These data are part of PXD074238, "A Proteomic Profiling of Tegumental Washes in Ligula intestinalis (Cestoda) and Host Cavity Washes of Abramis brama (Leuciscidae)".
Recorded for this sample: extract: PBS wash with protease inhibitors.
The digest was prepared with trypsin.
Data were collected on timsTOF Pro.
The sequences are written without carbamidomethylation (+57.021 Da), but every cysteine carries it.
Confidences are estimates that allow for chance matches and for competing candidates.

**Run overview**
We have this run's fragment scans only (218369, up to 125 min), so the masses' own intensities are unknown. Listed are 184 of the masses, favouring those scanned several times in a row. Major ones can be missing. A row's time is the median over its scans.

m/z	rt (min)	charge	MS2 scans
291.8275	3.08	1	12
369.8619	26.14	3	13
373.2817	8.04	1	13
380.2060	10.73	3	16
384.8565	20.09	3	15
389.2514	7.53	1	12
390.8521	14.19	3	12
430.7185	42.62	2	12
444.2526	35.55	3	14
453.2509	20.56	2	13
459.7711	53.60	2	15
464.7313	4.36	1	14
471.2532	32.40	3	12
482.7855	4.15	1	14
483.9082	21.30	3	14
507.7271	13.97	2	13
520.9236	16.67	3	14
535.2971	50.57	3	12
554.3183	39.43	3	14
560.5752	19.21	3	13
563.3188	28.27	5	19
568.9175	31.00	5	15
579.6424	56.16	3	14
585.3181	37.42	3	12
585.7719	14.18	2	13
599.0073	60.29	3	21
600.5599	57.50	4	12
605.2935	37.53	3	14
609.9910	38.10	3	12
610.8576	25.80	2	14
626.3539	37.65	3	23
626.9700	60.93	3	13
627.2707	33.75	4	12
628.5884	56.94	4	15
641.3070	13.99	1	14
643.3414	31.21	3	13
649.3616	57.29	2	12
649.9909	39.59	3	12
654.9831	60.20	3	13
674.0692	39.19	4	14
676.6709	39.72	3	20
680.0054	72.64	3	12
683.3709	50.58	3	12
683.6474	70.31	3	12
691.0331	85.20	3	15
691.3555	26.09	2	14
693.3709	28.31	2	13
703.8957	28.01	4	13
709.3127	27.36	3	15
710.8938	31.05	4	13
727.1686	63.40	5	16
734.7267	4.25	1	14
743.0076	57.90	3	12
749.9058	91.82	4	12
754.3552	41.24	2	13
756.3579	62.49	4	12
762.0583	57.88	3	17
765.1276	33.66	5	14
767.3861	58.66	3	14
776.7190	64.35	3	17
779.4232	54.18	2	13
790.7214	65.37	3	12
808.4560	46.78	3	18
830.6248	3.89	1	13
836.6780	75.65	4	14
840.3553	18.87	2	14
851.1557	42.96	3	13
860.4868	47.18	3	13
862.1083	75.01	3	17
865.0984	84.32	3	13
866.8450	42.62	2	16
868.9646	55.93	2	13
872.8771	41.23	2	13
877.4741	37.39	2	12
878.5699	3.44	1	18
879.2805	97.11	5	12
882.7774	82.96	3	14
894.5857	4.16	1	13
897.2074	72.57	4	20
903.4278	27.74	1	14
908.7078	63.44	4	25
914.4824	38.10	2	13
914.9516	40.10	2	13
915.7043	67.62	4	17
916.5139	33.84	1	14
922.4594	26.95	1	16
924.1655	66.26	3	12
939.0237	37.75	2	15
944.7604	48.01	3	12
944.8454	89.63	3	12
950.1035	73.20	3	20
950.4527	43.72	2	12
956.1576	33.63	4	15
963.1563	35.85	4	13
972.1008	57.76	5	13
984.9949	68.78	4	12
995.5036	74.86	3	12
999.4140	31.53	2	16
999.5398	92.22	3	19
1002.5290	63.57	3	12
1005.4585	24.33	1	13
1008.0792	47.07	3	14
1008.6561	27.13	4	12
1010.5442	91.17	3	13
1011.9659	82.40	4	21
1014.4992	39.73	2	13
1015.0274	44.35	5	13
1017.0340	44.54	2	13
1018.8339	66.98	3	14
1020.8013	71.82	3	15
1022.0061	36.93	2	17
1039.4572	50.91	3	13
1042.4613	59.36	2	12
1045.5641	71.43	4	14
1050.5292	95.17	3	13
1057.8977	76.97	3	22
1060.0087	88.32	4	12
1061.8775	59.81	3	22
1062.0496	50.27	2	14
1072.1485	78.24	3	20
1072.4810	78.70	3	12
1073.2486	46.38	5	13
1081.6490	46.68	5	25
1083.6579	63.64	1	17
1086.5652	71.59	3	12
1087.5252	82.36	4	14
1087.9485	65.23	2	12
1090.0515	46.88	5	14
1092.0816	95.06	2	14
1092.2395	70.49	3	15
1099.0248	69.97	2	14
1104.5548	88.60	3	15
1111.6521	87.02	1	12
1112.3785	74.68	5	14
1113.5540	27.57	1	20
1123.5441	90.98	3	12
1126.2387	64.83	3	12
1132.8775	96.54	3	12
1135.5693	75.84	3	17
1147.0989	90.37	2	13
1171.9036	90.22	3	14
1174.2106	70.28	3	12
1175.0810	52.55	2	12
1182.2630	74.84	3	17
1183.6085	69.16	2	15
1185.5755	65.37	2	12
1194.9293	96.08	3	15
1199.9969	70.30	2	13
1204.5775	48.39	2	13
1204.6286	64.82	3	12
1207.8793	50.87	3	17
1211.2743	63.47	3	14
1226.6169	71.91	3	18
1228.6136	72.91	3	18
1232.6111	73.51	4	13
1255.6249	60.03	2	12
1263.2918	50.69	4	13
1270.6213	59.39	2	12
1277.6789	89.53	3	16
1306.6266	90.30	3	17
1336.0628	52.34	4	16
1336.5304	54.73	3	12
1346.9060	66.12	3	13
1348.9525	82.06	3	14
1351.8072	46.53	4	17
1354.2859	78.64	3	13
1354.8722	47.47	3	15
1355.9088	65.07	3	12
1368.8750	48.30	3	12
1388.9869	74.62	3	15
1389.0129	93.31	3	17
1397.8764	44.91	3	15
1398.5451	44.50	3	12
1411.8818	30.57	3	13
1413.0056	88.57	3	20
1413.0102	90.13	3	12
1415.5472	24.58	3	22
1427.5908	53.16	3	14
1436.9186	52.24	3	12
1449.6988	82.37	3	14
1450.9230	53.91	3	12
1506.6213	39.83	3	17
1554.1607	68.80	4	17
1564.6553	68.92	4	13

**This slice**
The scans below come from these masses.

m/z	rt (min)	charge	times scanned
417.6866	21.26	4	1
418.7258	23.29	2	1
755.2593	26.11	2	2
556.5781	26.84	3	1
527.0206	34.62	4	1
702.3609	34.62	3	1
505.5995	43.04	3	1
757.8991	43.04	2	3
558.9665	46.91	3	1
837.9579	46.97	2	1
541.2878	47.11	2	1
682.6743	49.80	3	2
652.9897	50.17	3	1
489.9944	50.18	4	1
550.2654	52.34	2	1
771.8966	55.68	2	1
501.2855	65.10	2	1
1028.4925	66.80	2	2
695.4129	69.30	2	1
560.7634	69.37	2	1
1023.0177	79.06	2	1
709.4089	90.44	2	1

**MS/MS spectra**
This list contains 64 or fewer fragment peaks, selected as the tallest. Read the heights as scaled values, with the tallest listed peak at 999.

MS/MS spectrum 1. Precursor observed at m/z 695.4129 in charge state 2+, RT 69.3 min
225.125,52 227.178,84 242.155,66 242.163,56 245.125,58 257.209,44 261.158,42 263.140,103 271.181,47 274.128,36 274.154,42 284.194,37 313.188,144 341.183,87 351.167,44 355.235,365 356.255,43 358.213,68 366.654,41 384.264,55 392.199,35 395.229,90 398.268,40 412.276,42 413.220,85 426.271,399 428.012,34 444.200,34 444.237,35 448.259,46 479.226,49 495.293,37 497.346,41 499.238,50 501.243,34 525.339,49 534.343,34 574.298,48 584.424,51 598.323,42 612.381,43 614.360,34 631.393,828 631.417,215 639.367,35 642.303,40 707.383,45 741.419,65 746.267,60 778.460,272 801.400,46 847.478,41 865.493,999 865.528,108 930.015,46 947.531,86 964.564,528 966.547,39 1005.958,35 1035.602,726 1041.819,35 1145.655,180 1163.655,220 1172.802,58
Fragment annotation:
227.178	b2
313.188	LQA internal
355.235	b3
358.213	PFL internal
392.199	FPF internal
426.271	b4
479.226	SFPF internal
497.346	a5
525.339	b5
534.343	y4
612.381	b6
614.360	y5-NH3
631.393	y5
778.460	y6
847.478	y7-H2O
865.493	y7
947.531	y8-NH3
964.564	y8
1035.602	y9
1145.655	y10-H2O
1163.655	y10
First choice: ILQAVSFPFLVR
Estimated probability: 0.99

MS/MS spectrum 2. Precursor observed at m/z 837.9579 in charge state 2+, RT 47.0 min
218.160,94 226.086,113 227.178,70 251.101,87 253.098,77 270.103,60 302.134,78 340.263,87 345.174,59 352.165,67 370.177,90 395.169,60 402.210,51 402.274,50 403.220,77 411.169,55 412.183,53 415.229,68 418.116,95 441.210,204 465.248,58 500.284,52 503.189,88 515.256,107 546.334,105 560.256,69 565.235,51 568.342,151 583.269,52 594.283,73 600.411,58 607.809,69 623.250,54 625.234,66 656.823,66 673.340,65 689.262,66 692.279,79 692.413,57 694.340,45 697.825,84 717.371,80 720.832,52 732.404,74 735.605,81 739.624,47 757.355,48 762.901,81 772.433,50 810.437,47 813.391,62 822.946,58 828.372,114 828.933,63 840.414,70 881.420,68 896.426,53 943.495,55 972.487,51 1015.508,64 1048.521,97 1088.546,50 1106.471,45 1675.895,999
Fragment annotation:
402.210	b3
402.274	y4
415.229	b8++
515.256	y11-H2O++
546.334	y6
717.371	y14++
732.404	y7
772.433	b7
828.933	precursor-H2O++
943.495	b9
972.487	y10-H2O
First choice: KICIIGSGNWGSAIAK
Estimated probability: 0.90

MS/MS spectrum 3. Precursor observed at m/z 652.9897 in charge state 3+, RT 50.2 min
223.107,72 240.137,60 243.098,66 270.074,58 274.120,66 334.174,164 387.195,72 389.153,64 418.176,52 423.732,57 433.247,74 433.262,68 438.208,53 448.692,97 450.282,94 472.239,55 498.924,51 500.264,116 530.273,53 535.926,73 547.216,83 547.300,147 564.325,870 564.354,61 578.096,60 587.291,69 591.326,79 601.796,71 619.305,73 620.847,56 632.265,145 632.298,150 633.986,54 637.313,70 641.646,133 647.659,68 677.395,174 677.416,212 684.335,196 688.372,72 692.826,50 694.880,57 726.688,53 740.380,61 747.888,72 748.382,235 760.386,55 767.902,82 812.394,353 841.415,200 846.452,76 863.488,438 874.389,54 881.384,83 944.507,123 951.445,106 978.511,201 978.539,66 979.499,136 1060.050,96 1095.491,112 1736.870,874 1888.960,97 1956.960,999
Fragment annotation:
334.174	b3
418.176	KEC internal
423.732	y6-NH3++
433.262	y3-NH3
450.282	y3
547.216	EKEC internal
547.300	y4-NH3
564.325	y4
619.305	y9++
632.265	b10-NH3++
633.986	y14+++
677.416	y5
747.888	y11++
812.394	y12++
846.452	y6-NH3
863.488	y6
978.511	y7
1736.870	y13
1956.960	precursor
First choice: GYLEKECVDWLNKFR
Estimated probability: 0.99

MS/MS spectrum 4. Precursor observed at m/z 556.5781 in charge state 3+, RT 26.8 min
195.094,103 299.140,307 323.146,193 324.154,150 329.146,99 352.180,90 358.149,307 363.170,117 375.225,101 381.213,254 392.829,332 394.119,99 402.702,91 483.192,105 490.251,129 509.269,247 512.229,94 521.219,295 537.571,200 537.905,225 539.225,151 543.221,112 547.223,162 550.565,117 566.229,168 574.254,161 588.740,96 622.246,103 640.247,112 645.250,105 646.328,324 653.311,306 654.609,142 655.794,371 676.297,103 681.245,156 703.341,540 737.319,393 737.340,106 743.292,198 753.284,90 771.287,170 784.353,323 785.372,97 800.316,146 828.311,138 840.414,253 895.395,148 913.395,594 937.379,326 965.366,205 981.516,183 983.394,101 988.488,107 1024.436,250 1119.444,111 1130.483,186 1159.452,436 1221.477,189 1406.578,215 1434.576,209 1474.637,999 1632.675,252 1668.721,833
Fragment annotation:
323.146	GHQ internal
352.180	y6++
358.149	b3
381.213	y3
483.192	b7++
509.269	y4
521.219	b4
537.571	y12+++
537.905	y12+++ 13C
550.565	precursor-H2O+++
574.254	y9++
646.328	y5
655.794	y10++
681.245	b5
703.341	y6
737.319	y11++
800.316	a6
828.311	b6
840.414	y7
937.379	a7
965.366	b7
1130.483	y9-NH3
1159.452	b9
1406.578	a11
1434.576	b11
First choice: GHYYCFHGHQFSK
Estimated probability: 0.99

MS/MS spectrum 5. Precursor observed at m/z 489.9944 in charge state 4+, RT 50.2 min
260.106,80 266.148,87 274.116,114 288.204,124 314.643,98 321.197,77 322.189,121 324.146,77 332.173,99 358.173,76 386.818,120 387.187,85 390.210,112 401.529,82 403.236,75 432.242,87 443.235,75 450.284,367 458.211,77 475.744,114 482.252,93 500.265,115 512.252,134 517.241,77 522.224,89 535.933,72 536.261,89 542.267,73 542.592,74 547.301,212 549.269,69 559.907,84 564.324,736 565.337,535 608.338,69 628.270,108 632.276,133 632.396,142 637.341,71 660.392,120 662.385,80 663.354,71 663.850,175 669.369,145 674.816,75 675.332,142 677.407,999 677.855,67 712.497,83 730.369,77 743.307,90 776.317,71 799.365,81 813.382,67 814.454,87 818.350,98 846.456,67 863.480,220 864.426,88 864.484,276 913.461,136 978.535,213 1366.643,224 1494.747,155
The same neutral mass as scan 3, in a different charge state and at about the same time. Shared peaks include that scan's y3, y4, y5 and y6.
Fragment annotation:
260.106	CV internal
322.189	y2
387.187	EKE internal
390.210	NKF internal
432.242	y6++
450.284	y3
517.241	KECV internal
547.301	y4-NH3
564.324	y4
632.276	b10-NH3++
660.392	y5-NH3
674.816	y10-H2O++
675.332	y10-NH3++
677.407	y5
846.456	y6-NH3
863.480	y6
978.535	y7
1366.643	y10
1494.747	y11
First choice: GYLEKECVDWLNKFR
Estimated probability: 0.99

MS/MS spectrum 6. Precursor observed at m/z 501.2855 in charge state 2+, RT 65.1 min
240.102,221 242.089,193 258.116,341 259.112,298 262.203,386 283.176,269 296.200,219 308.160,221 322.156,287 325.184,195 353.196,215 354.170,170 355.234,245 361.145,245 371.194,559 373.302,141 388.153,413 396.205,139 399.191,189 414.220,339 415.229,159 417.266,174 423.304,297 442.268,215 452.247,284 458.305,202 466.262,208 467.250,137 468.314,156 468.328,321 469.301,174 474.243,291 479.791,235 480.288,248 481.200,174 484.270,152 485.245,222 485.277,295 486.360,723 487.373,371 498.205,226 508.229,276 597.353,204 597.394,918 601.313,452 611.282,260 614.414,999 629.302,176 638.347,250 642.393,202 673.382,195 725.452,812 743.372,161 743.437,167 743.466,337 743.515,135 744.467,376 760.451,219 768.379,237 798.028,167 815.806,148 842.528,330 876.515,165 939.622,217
Fragment annotation:
259.112	b2
355.234	QLL internal
371.194	EQL internal
388.153	b3
468.314	QLLL internal
486.360	y4
498.205	b4-H2O
597.394	y5-NH3
611.282	b5-H2O
614.414	y5
629.302	b5
725.452	y6-H2O
743.466	y6
842.528	y7
First choice: [+27.9949]-MVEQLLLK
Estimated probability: 0.85

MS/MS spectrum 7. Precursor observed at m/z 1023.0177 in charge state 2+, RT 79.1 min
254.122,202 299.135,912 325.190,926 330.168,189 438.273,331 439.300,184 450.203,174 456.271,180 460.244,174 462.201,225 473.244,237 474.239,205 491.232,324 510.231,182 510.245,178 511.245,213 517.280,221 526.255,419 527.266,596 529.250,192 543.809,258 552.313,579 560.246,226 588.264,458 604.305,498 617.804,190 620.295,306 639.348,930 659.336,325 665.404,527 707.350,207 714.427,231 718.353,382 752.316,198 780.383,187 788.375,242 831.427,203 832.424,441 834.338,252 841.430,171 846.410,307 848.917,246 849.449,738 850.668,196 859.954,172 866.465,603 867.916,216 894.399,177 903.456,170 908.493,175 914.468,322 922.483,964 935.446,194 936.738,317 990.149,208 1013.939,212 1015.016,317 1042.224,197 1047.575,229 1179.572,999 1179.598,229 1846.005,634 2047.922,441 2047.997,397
Fragment annotation:
299.135	b3
438.273	PLNI internal
473.244	y3
526.255	b5
552.313	PLNIN internal
588.264	y4
639.348	b6
849.449	b8-NH3
866.465	b8
922.483	y15++
935.446	y7
1179.572	y9
1179.598	b11-H2O
First choice: SNPLNINLPFSFIDYYK
Estimated probability: 0.99

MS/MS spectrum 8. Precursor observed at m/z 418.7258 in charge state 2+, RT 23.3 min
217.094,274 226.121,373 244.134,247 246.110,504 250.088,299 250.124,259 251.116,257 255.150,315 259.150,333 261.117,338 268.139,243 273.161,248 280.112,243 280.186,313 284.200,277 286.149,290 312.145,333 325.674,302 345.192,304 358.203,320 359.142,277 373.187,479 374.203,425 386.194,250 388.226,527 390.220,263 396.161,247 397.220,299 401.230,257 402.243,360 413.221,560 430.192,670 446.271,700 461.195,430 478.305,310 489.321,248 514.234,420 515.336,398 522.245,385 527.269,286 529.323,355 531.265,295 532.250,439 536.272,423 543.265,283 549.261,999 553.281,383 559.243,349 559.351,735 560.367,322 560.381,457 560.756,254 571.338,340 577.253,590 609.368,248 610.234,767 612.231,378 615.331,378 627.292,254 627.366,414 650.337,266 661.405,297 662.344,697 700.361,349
Fragment annotation: none
First choice: unassigned

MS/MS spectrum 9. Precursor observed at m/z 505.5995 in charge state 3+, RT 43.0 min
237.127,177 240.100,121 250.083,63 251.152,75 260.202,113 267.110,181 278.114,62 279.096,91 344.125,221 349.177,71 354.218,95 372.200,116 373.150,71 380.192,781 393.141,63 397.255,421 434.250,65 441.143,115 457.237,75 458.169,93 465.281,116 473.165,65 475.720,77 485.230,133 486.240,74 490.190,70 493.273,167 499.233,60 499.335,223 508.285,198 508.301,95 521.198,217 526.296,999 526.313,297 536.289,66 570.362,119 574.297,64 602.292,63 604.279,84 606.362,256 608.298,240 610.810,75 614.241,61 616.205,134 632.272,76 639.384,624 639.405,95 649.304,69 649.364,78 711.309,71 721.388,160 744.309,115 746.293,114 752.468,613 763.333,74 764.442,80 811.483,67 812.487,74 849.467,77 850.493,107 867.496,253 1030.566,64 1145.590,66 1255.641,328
Fragment annotation:
260.202	y2
380.192	IEH internal
393.141	NYD internal
397.255	y3
434.250	y7++
485.230	b4
508.285	y4-H2O
521.198	QNYD internal
526.296	y4
639.384	y5
746.293	b6-NH3
752.468	y6
763.333	b6
849.467	y7-H2O
867.496	y7
1030.566	y8
1255.641	y10-NH3
First choice: LEQNYDLIEHLK
Estimated probability: 0.99

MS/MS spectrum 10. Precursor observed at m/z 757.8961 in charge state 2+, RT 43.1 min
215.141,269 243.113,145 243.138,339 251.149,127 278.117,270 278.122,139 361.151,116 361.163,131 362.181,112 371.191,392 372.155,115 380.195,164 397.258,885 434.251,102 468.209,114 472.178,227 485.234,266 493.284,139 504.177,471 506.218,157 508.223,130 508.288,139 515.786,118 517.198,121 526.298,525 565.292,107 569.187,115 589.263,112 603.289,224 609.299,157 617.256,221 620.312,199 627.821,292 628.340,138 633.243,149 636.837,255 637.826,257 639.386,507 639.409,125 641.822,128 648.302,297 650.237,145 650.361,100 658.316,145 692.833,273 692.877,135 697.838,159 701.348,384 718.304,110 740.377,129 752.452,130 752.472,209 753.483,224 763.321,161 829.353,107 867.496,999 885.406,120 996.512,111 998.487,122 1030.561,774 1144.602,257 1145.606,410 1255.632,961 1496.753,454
Same neutral mass as scan 9, at another charge and at about the same time. Recurring here: that scan's b6, y3, y4, y5, y6, y7, y7++ and y8.
Fragment annotation:
215.141	a2
243.138	b2
251.149	HL internal
278.117	NY internal
362.181	IEH-H2O internal
371.191	b3
372.155	EQN internal
380.195	IEH internal
397.258	y3
434.251	y7++
468.209	b4-NH3
485.234	b4
508.288	y4-H2O
515.786	y8++
526.298	y4
627.821	y10-H2O++
636.837	y10++
639.386	y5
648.302	b5
692.833	y11-NH3++
701.348	y11++
752.472	y6
763.321	b6
867.496	y7
1030.561	y8
1144.602	y9
1255.632	y10-NH3
First choice: LEQNYDLIEHLK
Estimated probability: 0.99

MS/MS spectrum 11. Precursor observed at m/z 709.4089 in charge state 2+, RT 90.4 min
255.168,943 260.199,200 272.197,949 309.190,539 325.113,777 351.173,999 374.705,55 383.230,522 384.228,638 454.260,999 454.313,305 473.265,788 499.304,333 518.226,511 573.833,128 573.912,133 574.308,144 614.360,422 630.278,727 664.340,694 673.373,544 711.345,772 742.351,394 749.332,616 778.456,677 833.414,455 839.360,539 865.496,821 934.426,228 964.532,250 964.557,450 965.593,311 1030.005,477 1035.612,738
Fragment annotation:
255.168	b2
383.230	b3
454.260	b4
614.360	y5-NH3
778.456	y6
865.496	y7
964.557	y8
1035.612	y9
First choice: [+27.9949]-ILQAVSFPFLVR
Estimated probability: 0.35

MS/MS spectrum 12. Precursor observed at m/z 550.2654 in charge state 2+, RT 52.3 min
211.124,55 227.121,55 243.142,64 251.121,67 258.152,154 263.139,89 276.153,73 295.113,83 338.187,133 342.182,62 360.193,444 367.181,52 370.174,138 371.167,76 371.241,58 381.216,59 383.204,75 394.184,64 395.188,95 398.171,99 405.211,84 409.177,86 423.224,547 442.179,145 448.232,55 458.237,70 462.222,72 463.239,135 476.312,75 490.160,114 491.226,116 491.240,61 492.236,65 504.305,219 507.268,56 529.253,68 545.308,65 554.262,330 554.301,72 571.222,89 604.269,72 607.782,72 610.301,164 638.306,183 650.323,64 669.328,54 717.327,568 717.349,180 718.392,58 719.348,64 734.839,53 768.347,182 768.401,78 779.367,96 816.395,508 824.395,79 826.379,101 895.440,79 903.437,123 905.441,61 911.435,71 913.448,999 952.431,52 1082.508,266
Fragment annotation:
276.153	y2
360.193	PVY internal
383.204	b3
405.211	y3-H2O
423.224	y3
442.179	YMF internal
554.262	y4
571.222	YMFE internal
717.327	y5
816.395	y6
895.440	y7-H2O
913.448	y7
First choice: WPVYMFEK
Estimated probability: 0.99

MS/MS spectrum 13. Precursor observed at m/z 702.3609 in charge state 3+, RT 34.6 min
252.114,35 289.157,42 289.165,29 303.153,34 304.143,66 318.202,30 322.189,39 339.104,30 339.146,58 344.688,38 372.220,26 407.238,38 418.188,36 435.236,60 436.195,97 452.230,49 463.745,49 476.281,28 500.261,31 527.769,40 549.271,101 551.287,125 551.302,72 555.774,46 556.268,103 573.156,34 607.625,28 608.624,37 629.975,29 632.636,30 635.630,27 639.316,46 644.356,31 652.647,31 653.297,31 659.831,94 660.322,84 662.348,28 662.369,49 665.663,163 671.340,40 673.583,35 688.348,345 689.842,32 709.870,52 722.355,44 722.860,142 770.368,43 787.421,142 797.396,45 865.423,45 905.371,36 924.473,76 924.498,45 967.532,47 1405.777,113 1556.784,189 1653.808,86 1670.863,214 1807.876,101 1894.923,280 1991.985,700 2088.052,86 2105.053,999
Fragment annotation:
322.189	y2
407.238	a4
435.236	b4
436.195	PSHN internal
549.271	b5
551.287	y4
555.774	y9++
644.356	b6-H2O
659.831	b12++
662.369	b6
688.348	y5
722.355	y12++
787.421	y6
865.423	b8-NH3
924.473	y7
1556.784	y13
1653.808	y14-NH3
1670.863	y14
1807.876	y15
1894.923	y16
1991.985	y17
2105.053	precursor
First choice: LPSHNIYGLGEHVHQTFR
Estimated probability: 0.99

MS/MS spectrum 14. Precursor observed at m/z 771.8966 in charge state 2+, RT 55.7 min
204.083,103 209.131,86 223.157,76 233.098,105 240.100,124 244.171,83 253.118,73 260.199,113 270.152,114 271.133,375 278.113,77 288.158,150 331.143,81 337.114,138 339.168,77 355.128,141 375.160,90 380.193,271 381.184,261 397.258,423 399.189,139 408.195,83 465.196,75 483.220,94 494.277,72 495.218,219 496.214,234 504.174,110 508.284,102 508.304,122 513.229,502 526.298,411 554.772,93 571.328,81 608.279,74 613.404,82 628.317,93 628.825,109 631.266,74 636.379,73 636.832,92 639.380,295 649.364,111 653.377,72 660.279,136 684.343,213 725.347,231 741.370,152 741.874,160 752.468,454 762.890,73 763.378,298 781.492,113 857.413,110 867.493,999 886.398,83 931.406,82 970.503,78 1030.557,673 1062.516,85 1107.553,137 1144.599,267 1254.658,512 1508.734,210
Compared with scan 10, this peptide measures about 28.00 Da heavier. Shared peaks include that scan's y3, y4, y5, y6, y7, y8, y9 and y10++. Moved by the same mass: that scan's b2 to 271.133, b3 to 399.189, b4 to 513.229.
Fragment annotation:
253.118	b2-H2O
260.199	y2
271.133	b2
278.113	NY internal
380.193	IEH internal
397.258	y3
399.189	b3
495.218	b4-H2O
508.284	y4-H2O
513.229	b4
526.298	y4
628.317	y10-NH3++
628.825	y10-NH3++ 13C
636.832	y10++
639.380	y5
752.468	y6
762.890	precursor-H2O++
763.378	precursor-NH3++
867.493	y7
886.398	b7-H2O
1030.557	y8
1144.599	y9
1254.658	y10-H2O
First choice: [+27.9949]-LEQNYDLIEHLK
Estimated probability: 0.85

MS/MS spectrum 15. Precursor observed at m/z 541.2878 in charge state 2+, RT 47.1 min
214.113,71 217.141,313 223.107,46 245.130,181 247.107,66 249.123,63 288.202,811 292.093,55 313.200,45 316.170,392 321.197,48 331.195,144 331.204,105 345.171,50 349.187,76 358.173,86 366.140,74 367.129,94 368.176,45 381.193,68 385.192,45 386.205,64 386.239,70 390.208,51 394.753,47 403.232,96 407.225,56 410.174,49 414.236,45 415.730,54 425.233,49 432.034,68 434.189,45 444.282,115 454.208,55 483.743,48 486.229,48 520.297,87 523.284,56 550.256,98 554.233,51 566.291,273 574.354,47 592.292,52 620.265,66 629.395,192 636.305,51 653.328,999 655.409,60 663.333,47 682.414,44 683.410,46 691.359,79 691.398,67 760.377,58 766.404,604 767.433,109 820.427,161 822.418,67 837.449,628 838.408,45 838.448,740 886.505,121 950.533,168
Fragment annotation:
245.130	b2
288.202	y2
316.170	b3
386.205	y3-NH3
403.232	y3
566.291	y4
636.305	y5-NH3
653.328	y5
766.404	y6
820.427	y7-NH3
837.449	y7
950.533	y8
First choice: MLAISYDIR
Estimated probability: 0.99

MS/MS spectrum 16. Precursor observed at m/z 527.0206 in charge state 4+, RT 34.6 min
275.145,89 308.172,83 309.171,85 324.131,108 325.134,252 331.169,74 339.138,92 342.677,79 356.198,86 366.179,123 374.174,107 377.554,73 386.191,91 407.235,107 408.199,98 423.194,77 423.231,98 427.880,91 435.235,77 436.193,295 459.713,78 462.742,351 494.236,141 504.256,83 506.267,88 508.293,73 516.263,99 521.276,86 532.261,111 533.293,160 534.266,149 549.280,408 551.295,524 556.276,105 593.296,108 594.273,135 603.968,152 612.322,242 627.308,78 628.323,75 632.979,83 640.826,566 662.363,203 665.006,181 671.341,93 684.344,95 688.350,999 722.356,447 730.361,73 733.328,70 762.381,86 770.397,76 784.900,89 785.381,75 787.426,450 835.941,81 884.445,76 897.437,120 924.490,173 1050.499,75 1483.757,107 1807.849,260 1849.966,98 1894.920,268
Same neutral mass as scan 13, in a different charge state and at about the same time. Shared peaks include scan 13's b5, b6, y4, y5, y6, y7, y12++ and y16.
Fragment annotation:
275.145	b5++
324.131	GEH internal
366.179	EHV internal
423.231	y3
435.235	b4
436.193	PSHN internal
462.742	y7++
532.261	b5-NH3
533.293	y4-H2O
534.266	y4-NH3
549.280	b5
551.295	y4
612.322	y10++
640.826	y11++
662.363	b6
688.350	y5
722.356	y12++
770.397	y6-NH3
787.426	y6
924.490	y7
1894.920	y16
First choice: LPSHNIYGLGEHVHQTFR
Estimated probability: 0.99

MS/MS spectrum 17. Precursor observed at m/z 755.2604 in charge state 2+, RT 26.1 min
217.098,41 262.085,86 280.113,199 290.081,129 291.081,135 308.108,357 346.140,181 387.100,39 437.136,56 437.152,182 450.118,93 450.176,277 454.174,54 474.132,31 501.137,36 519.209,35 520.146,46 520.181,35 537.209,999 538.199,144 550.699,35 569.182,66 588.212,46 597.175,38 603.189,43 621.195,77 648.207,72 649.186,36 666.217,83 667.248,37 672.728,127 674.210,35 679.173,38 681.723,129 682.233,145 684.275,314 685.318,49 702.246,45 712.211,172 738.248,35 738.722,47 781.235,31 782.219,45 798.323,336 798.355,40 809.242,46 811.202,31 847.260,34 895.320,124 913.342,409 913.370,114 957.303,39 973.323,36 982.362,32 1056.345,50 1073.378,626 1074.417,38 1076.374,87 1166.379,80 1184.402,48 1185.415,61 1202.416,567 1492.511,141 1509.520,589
Fragment annotation:
262.085	CE-CO internal
280.113	a2
290.081	CE internal
308.108	b2
437.152	b3
450.176	y3
520.181	y4-NH3
537.209	y4
569.182	a4
597.175	b4
667.248	y5-NH3
672.728	y10-H2O++
681.723	y10++
684.275	y5
712.211	b5
798.323	y6
895.320	y7-H2O
913.342	y7
973.323	b7
1056.345	y8-NH3
1073.378	y8
1184.402	y9-H2O
1185.415	y9-NH3
1202.416	y9
1509.520	precursor
First choice: FCECDNFSCDR
Estimated probability: 0.99

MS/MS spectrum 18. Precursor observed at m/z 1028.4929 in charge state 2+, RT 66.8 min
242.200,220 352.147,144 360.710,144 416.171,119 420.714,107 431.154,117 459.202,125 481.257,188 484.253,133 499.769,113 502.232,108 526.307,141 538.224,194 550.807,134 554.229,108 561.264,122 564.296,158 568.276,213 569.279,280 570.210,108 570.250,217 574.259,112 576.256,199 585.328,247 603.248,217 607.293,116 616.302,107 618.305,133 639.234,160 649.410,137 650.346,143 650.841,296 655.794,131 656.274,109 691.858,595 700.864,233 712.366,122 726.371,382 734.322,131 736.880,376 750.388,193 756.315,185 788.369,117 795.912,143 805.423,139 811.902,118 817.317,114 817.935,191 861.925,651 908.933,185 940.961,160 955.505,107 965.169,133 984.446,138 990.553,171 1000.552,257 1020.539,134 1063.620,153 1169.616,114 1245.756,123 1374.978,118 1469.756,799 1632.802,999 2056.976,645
Fragment annotation: none
First choice: none found

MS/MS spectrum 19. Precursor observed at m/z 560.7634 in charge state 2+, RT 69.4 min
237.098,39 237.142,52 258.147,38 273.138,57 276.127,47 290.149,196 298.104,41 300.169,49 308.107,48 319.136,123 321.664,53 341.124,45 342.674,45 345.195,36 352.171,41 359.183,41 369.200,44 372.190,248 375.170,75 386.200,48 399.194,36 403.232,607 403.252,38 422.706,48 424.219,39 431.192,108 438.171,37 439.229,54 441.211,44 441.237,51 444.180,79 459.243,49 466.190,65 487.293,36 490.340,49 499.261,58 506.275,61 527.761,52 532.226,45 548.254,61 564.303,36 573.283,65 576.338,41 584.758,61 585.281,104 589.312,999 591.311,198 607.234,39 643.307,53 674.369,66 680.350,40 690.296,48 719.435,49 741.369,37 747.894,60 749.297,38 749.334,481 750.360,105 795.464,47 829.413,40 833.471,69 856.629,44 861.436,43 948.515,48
Fragment annotation:
290.149	y2
300.169	WL internal
308.107	FC internal
372.190	b3
375.170	y5++
386.200	y3-NH3
403.232	y3
532.226	b4
589.312	y4
749.334	y5
First choice: [-17.0265]-QLFCWLDR
Estimated probability: 0.80

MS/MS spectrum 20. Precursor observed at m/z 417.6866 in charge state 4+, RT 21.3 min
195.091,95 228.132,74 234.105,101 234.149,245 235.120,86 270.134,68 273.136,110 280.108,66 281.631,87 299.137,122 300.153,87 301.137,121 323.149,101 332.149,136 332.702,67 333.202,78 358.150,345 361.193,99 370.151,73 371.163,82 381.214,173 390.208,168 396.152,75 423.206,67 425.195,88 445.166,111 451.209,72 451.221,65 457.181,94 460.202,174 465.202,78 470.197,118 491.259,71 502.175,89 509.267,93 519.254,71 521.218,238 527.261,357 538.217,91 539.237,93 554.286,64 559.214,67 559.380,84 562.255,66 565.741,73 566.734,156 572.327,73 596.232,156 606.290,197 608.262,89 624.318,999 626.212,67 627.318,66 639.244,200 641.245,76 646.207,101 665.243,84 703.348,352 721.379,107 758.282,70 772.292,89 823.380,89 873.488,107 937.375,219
The same neutral mass as scan 4, at another charge, but 6 min earlier. The peaks in common include that scan's b3, b4, y3, y4 and y6.
Fragment annotation:
195.091	b2
234.149	y2
235.120	y6+++
332.149	HGH internal
358.150	b3
381.214	y3
445.166	CFH internal
460.202	HGHQ internal
491.259	y4-H2O
509.267	y4
521.218	b4
565.741	y9-NH3++
703.348	y6
823.380	y7-NH3
First choice: GHYYCFHGHQFSK
Estimated probability: 0.99

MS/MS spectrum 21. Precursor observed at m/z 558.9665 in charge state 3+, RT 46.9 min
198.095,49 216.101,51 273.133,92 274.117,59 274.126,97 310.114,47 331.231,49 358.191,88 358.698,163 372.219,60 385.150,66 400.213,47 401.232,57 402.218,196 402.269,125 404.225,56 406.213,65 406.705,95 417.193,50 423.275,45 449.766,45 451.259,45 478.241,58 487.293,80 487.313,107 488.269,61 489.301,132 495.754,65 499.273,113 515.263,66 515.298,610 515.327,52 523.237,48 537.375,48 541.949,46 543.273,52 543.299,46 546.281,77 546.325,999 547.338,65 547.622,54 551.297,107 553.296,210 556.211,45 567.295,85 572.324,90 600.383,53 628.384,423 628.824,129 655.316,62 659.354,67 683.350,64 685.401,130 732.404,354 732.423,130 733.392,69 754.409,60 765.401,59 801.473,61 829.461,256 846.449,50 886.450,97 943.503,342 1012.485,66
The same neutral mass as scan 2, in a different charge state and at about the same time. Recurring here: that scan's b3, b9, y4, y6 and y7.
Fragment annotation:
331.231	y3
358.191	y7-NH3++
402.218	b3
402.269	y4
489.301	y5
495.754	y10++
515.263	y11-H2O++
515.298	b4
546.325	y6
553.296	precursor-NH3+++
628.384	b5
685.401	b6
732.404	y7
765.401	y15-NH3++
829.461	b8
846.449	y8
886.450	y9-NH3
943.503	b9
First choice: KICIIGSGNWGSAIAK
Estimated probability: 0.99

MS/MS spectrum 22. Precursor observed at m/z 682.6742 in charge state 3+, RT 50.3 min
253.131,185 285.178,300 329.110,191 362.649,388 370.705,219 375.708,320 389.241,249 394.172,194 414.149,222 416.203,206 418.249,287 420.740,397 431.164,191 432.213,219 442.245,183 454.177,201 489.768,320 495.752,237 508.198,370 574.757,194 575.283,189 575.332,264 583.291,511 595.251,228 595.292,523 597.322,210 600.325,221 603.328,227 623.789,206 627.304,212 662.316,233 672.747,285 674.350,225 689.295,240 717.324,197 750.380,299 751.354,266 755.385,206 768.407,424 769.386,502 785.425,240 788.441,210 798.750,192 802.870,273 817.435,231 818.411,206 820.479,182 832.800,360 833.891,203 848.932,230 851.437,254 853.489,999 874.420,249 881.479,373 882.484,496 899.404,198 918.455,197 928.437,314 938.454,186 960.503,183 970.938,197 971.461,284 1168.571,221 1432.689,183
Fragment annotation: none
First choice: not identified

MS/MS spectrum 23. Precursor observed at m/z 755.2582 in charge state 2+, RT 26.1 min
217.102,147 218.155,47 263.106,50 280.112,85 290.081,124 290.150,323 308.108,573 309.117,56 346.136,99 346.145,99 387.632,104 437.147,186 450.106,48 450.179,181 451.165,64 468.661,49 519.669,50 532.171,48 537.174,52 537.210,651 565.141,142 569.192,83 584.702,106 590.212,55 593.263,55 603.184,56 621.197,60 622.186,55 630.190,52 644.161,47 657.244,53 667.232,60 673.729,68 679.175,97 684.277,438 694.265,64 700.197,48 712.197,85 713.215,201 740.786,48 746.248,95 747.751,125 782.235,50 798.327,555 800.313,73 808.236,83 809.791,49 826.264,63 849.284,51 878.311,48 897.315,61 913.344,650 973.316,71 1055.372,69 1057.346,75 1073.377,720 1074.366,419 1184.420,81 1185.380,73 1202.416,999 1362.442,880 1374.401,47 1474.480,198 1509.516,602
The same precursor as scan 17 and at about the same time. Shared peaks include that scan's b7, y3, y4, y5, y6, y7, y8 and y9.
Fragment annotation:
280.112	a2
290.081	CE internal
290.150	y2
308.108	b2
437.147	b3
450.179	y3
537.174	CDNF internal
537.210	y4
565.141	CECD internal
684.277	y5
712.197	b5
746.248	precursor-H2O++
798.327	y6
808.236	b6-H2O
826.264	b6
913.344	y7
973.316	b7
1055.372	y8-H2O
1073.377	y8
1184.420	y9-H2O
1185.380	y9-NH3
1202.416	y9
1362.442	y10
1509.516	precursor
First choice: FCECDNFSCDR
Estimated probability: 0.99

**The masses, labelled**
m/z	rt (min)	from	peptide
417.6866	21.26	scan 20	GHYYCFHGHQFSK
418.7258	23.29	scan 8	unassigned
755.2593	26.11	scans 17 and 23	FCECDNFSCDR
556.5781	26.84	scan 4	GHYYCFHGHQFSK
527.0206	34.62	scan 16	LPSHNIYGLGEHVHQTFR
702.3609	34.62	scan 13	LPSHNIYGLGEHVHQTFR
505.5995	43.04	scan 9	LEQNYDLIEHLK
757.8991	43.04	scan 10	LEQNYDLIEHLK
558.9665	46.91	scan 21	KICIIGSGNWGSAIAK
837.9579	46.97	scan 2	KICIIGSGNWGSAIAK
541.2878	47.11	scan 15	MLAISYDIR
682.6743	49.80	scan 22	unassigned
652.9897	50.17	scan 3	GYLEKECVDWLNKFR
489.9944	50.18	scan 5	GYLEKECVDWLNKFR
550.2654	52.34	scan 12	WPVYMFEK
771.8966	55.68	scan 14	[+27.9949]-LEQNYDLIEHLK
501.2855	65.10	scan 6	[+27.9949]-MVEQLLLK
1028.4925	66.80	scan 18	unassigned
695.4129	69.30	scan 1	ILQAVSFPFLVR
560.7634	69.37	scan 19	[-17.0265]-QLFCWLDR (uncertain)
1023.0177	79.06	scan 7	SNPLNINLPFSFIDYYK
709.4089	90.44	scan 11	[+27.9949]-ILQAVSFPFLVR (only a guess)